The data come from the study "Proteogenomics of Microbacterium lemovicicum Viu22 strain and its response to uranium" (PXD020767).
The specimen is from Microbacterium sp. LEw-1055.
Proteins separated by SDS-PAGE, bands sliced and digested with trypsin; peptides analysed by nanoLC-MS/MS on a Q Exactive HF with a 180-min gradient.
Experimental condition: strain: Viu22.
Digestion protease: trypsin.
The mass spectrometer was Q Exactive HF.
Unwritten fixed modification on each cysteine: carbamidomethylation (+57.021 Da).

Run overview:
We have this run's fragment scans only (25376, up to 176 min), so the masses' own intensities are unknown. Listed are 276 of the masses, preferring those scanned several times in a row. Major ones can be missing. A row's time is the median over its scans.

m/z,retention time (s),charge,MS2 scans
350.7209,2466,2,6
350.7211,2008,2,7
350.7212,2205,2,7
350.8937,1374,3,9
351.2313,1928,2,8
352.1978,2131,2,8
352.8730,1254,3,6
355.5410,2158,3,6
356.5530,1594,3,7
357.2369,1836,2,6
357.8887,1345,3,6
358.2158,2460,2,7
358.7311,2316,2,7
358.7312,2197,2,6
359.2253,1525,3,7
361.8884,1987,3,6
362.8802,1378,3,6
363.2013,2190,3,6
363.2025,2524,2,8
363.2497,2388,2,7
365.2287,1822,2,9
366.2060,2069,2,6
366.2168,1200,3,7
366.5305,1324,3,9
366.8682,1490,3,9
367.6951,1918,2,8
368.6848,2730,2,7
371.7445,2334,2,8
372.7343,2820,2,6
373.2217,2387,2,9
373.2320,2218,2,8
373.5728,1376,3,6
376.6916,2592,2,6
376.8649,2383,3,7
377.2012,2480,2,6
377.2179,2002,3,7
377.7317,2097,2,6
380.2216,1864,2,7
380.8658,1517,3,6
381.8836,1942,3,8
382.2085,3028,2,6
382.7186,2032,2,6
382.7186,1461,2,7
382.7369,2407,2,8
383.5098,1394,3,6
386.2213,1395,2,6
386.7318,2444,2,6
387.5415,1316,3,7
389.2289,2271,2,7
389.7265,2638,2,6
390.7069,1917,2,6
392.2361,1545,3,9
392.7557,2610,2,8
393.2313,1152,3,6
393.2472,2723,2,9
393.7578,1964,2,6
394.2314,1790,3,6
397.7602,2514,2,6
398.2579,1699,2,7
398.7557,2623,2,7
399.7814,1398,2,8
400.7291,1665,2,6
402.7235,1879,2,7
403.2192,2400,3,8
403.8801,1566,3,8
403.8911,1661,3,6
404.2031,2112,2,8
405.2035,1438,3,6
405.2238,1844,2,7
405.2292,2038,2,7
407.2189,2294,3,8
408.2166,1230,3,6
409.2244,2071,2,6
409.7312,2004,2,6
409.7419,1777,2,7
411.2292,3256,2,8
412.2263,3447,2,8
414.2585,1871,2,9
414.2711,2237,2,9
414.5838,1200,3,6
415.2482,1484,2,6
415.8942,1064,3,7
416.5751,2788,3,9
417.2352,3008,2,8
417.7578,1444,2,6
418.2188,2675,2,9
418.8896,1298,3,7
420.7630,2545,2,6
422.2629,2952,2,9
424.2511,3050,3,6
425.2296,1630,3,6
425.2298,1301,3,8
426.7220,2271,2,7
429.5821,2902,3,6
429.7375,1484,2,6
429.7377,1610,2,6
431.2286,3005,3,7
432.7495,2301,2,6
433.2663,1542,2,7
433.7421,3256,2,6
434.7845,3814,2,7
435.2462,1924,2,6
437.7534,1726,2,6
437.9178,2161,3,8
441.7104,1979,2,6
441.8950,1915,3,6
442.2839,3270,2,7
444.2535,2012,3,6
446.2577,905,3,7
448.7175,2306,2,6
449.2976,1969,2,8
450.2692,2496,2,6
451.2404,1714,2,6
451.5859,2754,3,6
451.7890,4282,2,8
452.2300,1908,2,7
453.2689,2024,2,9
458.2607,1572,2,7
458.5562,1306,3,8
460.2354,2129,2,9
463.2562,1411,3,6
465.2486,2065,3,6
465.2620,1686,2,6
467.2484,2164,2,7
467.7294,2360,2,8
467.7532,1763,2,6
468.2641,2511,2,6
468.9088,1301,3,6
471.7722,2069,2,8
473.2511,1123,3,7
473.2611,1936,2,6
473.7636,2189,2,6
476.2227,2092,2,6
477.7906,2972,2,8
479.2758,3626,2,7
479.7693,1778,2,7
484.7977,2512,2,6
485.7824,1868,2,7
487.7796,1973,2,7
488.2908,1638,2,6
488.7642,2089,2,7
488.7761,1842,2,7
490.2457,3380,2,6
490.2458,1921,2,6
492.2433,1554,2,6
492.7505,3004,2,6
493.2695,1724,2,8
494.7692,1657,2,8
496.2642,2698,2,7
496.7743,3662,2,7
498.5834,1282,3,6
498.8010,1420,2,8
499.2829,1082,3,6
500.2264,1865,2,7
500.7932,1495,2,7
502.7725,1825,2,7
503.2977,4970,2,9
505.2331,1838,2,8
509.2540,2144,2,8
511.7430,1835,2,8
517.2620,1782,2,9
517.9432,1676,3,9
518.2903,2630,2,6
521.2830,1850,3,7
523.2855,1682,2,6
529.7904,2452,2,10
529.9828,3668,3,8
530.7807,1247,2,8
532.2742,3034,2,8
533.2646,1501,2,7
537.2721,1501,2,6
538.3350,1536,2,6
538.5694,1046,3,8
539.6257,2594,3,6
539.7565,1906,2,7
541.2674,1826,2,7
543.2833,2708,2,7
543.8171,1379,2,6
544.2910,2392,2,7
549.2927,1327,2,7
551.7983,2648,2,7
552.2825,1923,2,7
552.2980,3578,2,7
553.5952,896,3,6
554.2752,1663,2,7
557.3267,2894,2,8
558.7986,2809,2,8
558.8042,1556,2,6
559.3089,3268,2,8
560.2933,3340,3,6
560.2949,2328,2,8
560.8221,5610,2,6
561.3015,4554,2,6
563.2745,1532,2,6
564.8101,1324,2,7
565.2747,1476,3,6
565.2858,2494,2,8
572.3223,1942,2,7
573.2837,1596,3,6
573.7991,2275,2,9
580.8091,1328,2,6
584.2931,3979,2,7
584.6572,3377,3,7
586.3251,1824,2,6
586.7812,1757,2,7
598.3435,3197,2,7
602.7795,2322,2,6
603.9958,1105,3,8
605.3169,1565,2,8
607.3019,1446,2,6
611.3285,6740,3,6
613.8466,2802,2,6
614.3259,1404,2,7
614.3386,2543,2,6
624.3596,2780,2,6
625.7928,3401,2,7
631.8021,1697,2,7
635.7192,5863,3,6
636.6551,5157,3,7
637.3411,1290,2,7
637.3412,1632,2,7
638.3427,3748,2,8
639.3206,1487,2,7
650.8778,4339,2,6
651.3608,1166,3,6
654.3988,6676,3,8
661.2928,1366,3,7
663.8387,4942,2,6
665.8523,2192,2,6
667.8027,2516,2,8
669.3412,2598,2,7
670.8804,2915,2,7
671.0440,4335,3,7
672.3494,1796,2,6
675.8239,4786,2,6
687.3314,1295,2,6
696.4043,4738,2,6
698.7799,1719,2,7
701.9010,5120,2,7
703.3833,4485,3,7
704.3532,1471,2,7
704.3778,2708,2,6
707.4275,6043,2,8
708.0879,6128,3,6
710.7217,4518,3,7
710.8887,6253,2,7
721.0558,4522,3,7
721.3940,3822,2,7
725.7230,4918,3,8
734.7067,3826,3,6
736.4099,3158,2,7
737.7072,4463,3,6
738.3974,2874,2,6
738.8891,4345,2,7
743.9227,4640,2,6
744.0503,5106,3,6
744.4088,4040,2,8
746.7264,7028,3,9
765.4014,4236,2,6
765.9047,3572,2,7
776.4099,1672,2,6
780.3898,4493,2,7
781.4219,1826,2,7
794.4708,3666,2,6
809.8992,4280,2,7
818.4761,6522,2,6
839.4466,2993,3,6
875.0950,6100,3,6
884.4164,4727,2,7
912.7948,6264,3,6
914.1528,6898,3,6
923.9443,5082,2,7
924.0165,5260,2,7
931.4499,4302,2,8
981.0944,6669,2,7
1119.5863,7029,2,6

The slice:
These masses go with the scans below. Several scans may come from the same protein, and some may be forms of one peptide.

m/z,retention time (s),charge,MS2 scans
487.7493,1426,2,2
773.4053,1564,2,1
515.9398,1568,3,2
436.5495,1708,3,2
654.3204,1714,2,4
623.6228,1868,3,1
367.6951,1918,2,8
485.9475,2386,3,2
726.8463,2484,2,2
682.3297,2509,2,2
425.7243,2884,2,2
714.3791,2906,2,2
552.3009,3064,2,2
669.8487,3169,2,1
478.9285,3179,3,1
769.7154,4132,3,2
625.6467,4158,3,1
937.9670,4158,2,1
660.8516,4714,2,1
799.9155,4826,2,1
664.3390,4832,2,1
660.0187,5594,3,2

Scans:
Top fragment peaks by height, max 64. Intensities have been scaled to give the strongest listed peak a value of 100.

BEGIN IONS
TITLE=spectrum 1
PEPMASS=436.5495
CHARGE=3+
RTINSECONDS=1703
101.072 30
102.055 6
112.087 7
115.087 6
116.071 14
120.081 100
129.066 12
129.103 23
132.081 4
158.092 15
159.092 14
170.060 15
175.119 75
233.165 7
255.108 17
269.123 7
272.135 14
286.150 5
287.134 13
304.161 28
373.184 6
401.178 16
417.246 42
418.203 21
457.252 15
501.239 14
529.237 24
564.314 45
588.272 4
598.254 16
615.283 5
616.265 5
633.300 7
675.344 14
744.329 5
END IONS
ID: DREQSQFLER (prob. 99%)
Interpreted peaks:
ion	m/z
imm(Q)	101.07
imm(E)	102.06
imm(R-NH3)	112.09
imm(F)	120.08
y1-NH3	158.09
y1	175.12
b2-NH3	255.11
b2	272.14
y2-H2O	286.15
y2-NH3	287.13
y2	304.16
a3	373.18
b3	401.18
y3	417.25
a4	501.24
b4	529.24
y4	564.31
a5	588.27
b5-H2O	598.25
b5	616.27
y5-NH3	675.34
b6	744.33

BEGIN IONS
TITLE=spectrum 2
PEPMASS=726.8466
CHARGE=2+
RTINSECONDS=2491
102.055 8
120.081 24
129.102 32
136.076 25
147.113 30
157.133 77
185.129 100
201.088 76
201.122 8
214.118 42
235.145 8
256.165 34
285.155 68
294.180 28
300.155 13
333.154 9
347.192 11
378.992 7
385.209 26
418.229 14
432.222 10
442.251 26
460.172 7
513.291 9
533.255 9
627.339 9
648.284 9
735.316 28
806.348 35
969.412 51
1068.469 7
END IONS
ID: ALAEVYASDDAAEK (prob. 99%)
Interpreted peaks:
ion	m/z
imm(E)	102.06
y1-H2O	129.10
imm(Y)	136.08
y1	147.11
a2	157.13
b2	185.13
internal AE	201.09
b3	256.17
internal AEV	300.16
y3	347.19
b4	385.21
y4	418.23
y5	533.26
y6	648.28
y7	735.32
y8	806.35
y9	969.41
y10	1068.47

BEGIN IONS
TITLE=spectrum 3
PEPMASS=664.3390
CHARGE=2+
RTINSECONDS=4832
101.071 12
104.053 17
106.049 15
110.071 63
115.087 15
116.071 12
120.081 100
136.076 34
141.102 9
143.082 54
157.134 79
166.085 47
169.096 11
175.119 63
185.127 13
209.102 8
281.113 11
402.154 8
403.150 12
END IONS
ID: no peptide assigned

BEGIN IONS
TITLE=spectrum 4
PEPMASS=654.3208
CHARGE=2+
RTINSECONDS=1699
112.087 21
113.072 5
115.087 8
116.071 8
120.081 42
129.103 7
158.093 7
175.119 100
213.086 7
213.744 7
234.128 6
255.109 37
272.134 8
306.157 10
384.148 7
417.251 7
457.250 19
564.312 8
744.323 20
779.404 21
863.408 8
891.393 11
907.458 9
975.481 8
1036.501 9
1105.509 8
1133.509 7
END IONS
The same neutral mass as scan 1, in a different charge state and at about the same time. Shared peaks include that scan's b2, b6, y1, y3 and y4.
ID: DREQSQFLER (prob. 99%)
Interpreted peaks:
ion	m/z
imm(R-NH3)	112.09
imm(F)	120.08
y1-NH3	158.09
y1	175.12
b2-NH3	255.11
b2	272.13
b3-NH3	384.15
y3	417.25
y4	564.31
b6	744.32
y6	779.40
b7	891.39
y7	907.46
y8	1036.50
b9	1133.51

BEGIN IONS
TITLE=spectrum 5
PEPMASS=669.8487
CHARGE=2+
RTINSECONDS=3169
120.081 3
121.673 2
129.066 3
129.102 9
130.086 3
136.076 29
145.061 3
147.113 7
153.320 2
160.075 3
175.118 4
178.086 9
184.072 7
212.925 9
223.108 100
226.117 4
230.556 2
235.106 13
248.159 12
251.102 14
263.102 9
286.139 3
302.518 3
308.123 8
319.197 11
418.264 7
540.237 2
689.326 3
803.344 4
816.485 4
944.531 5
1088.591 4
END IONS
ID: SYGSGAADVLVATK (prob. 99%)
Interpreted peaks:
ion	m/z
internal GA	129.07
y1-H2O	129.10
y1-NH3	130.09
imm(Y)	136.08
internal GS	145.06
y1	147.11
a2	223.11
y2	248.16
b2	251.10
internal ADV	286.14
b3	308.12
y3	319.20
y4	418.26
y8	816.49
y10	944.53
y12	1088.59

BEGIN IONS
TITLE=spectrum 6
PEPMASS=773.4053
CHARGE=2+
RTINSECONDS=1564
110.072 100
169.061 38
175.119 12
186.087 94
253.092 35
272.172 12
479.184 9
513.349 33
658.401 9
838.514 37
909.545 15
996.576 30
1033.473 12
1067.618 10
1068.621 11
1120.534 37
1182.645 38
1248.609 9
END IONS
ID: PEHDASAPIDIKPR (prob. 99%)
Interpreted peaks:
ion	m/z
imm(H)	110.07
y1	175.12
internal HD	253.09
y2	272.17
b4	479.18
y4	513.35
y7	838.51
y8	909.55
y9	996.58
b10	1033.47
y10	1067.62
y10 M+1	1068.62
y11	1182.65

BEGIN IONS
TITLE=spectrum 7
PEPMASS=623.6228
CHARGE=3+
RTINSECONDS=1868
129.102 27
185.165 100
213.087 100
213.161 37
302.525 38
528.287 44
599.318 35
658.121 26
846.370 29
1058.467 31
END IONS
ID: MALRDGSDPDPDAPANAR (prob. 60%)
Interpreted peaks:
ion	m/z
y5	528.29
y6	599.32
b8	846.37
b10	1058.47

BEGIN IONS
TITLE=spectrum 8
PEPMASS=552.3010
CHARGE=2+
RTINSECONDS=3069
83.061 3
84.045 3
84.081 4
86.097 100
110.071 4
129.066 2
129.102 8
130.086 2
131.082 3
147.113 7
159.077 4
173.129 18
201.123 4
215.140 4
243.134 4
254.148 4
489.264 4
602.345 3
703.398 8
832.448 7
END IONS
ID: ASIETLGDAVK (prob. 99%)
Interpreted peaks:
ion	m/z
imm(E-H2O)	84.05
imm(K-NH3)	84.08
imm(L/I)	86.10
y1-H2O	129.10
y1-NH3	130.09
a2	131.08
y1	147.11
b2	159.08
internal SI-CO	173.13
internal SI	201.12
internal TL	215.14
internal IE	243.13
b3-H2O	254.15
y5	489.26
y6	602.35
y7	703.40
y8	832.45

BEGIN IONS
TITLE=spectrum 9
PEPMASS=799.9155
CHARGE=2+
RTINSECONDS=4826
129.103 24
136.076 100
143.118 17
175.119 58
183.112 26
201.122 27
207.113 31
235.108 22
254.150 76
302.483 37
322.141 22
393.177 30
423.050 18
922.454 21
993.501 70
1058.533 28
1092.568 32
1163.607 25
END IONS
ID: not identified

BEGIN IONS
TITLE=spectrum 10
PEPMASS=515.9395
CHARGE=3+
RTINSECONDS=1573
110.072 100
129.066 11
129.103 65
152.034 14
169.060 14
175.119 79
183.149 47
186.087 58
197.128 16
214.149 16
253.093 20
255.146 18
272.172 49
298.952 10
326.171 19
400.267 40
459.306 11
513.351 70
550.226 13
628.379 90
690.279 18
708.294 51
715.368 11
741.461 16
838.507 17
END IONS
The same neutral mass as scan 6, at another charge and at about the same time. Recurring here: that scan's y1, y2, y4 and y7.
ID: PEHDASAPIDIKPR (prob. 99%)
Interpreted peaks:
ion	m/z
imm(H)	110.07
y1	175.12
internal HD	253.09
y2-NH3	255.15
y2	272.17
internal PID	326.17
y3	400.27
y4	513.35
b5	550.23
y5	628.38
b7-H2O	690.28
b7	708.29
y6	741.46
y7	838.51

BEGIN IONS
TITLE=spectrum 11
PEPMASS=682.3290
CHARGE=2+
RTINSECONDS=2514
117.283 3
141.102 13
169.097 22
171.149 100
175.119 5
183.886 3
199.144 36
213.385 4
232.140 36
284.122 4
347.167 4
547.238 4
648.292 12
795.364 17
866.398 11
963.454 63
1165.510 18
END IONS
ID: VVSDPAFTAEDGR (prob. 99%)
Interpreted peaks:
ion	m/z
internal PA-CO	141.10
internal PA	169.10
a2	171.15
y1	175.12
b2	199.14
y2	232.14
internal DPA	284.12
y3	347.17
y6	648.29
y7	795.36
y8	866.40
y9	963.45
y11	1165.51

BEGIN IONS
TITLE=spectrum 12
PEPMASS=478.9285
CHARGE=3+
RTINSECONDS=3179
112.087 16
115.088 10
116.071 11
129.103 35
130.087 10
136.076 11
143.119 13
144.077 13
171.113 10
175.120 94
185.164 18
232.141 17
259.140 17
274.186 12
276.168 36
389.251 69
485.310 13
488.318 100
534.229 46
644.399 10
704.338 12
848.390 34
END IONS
ID: FRDDLGSGVVITR (prob. 99%)
Interpreted peaks:
ion	m/z
imm(R-NH3)	112.09
internal LG-CO	143.12
b2-NH3++	144.08
internal LG	171.11
y1	175.12
y2-NH3	259.14
y2	276.17
y3	389.25
y4	488.32
b4	534.23
y6	644.40
b6	704.34
b8	848.39

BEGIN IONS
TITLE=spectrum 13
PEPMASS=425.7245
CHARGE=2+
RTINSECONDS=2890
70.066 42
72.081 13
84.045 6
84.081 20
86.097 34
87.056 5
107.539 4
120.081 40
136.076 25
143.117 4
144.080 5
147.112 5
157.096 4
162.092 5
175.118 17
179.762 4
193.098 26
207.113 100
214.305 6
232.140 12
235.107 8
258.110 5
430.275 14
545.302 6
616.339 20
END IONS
ID: SFADALAR (prob. 99%)
Interpreted peaks:
ion	m/z
imm(L/I)	86.10
imm(F)	120.08
y1	175.12
a2	207.11
b2	235.11
internal ADA	258.11
y4	430.28
y5	545.30
y6	616.34

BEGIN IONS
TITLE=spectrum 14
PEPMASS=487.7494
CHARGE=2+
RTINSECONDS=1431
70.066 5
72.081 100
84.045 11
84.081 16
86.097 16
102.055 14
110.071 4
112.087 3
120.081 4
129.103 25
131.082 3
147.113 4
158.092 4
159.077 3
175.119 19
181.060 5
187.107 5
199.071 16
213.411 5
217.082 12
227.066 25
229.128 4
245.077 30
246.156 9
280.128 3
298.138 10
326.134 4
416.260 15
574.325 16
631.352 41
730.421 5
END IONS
ID: EDVGGTGLAR (prob. 99%)
Interpreted peaks:
ion	m/z
imm(V)	72.08
imm(E-H2O)	84.05
imm(L/I)	86.10
a1	102.06
imm(R-NH3)	112.09
internal GT-CO	131.08
y1-NH3	158.09
internal GT	159.08
y1	175.12
a2	217.08
b2-H2O	227.07
y2-NH3	229.13
b2	245.08
y2	246.16
b3-H2O	326.13
y4	416.26
y6	574.33
y7	631.35
y8	730.42

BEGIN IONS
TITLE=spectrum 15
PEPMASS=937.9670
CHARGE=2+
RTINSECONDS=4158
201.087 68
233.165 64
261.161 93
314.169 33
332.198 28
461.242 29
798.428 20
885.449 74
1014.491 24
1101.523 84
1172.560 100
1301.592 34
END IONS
ID: FLAELEASESAAQAQGPR (prob. 99%)
Interpreted peaks:
ion	m/z
internal AE	201.09
a2	233.17
b2	261.16
internal LAE	314.17
b3	332.20
b4	461.24
y8	798.43
y9	885.45
y10	1014.49
y11	1101.52
y12	1172.56
y13	1301.59

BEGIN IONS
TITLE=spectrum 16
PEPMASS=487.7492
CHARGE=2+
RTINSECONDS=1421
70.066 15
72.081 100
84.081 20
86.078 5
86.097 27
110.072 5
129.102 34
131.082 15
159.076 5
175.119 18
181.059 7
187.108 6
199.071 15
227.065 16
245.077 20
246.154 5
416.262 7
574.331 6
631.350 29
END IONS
Same precursor as scan 14 and at about the same time. The peaks in common include that scan's b2, y1, y2, y4, y6 and y7.
ID: EDVGGTGLAR (prob. 99%)
Interpreted peaks:
ion	m/z
imm(V)	72.08
imm(L/I)	86.10
internal GT-CO	131.08
internal GT	159.08
y1	175.12
b2-H2O	227.07
b2	245.08
y2	246.15
y4	416.26
y6	574.33
y7	631.35

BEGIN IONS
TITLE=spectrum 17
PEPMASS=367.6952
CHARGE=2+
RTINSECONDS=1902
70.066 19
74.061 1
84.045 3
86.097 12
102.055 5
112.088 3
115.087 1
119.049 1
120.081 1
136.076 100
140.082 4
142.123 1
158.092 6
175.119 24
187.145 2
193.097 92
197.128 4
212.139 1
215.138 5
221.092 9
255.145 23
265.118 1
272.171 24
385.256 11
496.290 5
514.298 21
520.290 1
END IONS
ID: no reliable match

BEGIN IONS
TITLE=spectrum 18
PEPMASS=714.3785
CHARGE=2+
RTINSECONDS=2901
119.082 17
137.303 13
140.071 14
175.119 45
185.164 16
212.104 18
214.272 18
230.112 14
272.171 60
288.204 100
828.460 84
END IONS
ID: QTEIQPGATVDIR (prob. 90%)
Interpreted peaks:
ion	m/z
y1	175.12
b2-H2O	212.10
b2	230.11
y2	288.20
y8	828.46

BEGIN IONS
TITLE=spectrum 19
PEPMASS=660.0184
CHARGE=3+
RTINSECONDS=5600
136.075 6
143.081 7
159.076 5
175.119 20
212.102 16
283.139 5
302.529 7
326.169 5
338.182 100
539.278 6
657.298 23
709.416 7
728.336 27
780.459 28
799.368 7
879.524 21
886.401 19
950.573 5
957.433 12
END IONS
ID: KLPLDAAAVAAASAAGFDYR (prob. 99%)
Interpreted peaks:
ion	m/z
imm(Y)	136.08
internal AA	143.08
internal AS	159.08
y1	175.12
internal PLD	326.17
y2	338.18
internal PLDAAA	539.28
y5	657.30
b7	709.42
y6	728.34
b8	780.46
y7	799.37
b9	879.52
y8	886.40
b10	950.57
y9	957.43

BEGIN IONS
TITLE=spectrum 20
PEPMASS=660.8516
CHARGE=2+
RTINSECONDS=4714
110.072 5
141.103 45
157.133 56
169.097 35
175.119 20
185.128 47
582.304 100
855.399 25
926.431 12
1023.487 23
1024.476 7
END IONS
ID: ALLPASADPYFR (prob. 99%)
Interpreted peaks:
ion	m/z
internal PA-CO	141.10
a2	157.13
internal PA	169.10
y1	175.12
b2	185.13
y4	582.30
y7	855.40
y8	926.43
y9	1023.49

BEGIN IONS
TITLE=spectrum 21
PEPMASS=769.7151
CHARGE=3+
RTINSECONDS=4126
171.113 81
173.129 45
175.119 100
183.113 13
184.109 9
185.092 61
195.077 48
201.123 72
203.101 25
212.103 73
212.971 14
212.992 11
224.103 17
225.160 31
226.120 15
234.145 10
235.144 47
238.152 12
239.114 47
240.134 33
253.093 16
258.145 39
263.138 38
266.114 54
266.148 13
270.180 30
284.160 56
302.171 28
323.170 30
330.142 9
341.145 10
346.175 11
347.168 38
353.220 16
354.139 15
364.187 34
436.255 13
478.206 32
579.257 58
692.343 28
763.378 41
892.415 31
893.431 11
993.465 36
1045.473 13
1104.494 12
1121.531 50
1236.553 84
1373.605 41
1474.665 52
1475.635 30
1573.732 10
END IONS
ID: LGVTTVYVTHDQTEALTMGDR (prob. 99%)
Interpreted peaks:
ion	m/z
b2	171.11
internal VT-CO	173.13
y1	175.12
internal VT-H2O	183.11
internal TT-H2O	185.09
internal VT	201.12
internal TT	203.10
internal VY-CO	235.14
internal TH	239.11
internal GVT-H2O	240.13
internal HD	253.09
internal GVT	258.15
internal VY	263.14
b3	270.18
internal VTT-H2O	284.16
internal VTT	302.17
y3-NH3	330.14
internal TVY-H2O	346.18
y3	347.17
b4-H2O	353.22
internal THD	354.14
internal TVY	364.19
y4	478.21
y5	579.26
y6	692.34
y7	763.38
y8	892.42
y9	993.47
y10-NH3	1104.49
y10	1121.53
y11	1236.55
y12	1373.61
y13	1474.67
y14	1573.73

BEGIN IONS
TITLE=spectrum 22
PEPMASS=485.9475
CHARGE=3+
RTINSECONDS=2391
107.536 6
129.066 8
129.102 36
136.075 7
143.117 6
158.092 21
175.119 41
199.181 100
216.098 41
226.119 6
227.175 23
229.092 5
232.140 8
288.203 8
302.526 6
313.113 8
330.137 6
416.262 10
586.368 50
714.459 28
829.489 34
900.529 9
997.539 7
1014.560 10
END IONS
ID: LLTNNADKVAQLR (prob. 99%)
Interpreted peaks:
ion	m/z
y1-NH3	158.09
y1	175.12
a2	199.18
internal TN	216.10
b2	227.18
internal NN	229.09
y2	288.20
y3	416.26
y5	586.37
y6	714.46
y7	829.49
y8	900.53
y9-NH3	997.54
y9	1014.56

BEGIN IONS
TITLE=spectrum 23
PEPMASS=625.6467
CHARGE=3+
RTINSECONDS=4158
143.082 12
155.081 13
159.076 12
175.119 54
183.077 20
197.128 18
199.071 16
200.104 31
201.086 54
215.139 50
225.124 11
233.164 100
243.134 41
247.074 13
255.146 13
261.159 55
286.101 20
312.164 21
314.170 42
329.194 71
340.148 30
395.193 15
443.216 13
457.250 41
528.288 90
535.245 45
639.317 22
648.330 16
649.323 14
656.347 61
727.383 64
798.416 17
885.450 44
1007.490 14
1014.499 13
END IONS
Same neutral mass as scan 15, in a different charge state and at about the same time. The peaks in common include that scan's b2, y8, y9 and y10.
ID: FLAELEASESAAQAQGPR (prob. 99%)
Interpreted peaks:
ion	m/z
internal AA	143.08
internal GP	155.08
internal AS	159.08
y1	175.12
internal AE-H2O	183.08
internal AQ	200.10
internal AE	201.09
internal EL-CO	215.14
internal EL-H2O	225.12
a2	233.16
internal EL	243.13
y2-NH3	255.15
b2	261.16
y3-NH3	312.16
internal LAE	314.17
y3	329.19
internal AELE	443.22
y4	457.25
y5	528.29
y6-NH3	639.32
y6	656.35
y7	727.38
y8	798.42
y9	885.45
y10	1014.50

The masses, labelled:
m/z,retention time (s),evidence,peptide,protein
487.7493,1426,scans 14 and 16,EDVGGTGLAR,-
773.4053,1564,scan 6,PEHDASAPIDIKPR,-
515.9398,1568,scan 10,PEHDASAPIDIKPR,-
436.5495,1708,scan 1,DREQSQFLER,-
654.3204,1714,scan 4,DREQSQFLER,-
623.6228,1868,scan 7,MALRDGSDPDPDAPANAR (uncertain),-
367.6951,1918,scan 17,unknown,-
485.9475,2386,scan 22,LLTNNADKVAQLR,-
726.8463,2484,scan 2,ALAEVYASDDAAEK,-
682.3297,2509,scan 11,VVSDPAFTAEDGR,-
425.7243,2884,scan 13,SFADALAR,-
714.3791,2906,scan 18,QTEIQPGATVDIR,-
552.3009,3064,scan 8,ASIETLGDAVK,-
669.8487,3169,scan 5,SYGSGAADVLVATK,-
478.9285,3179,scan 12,FRDDLGSGVVITR,-
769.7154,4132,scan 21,LGVTTVYVTHDQTEALTMGDR,ugpC
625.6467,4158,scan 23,FLAELEASESAAQAQGPR,-
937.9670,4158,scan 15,FLAELEASESAAQAQGPR,-
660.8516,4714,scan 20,ALLPASADPYFR,-
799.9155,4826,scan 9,unknown,-
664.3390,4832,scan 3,unknown,-
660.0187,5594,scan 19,KLPLDAAAVAAASAAGFDYR,-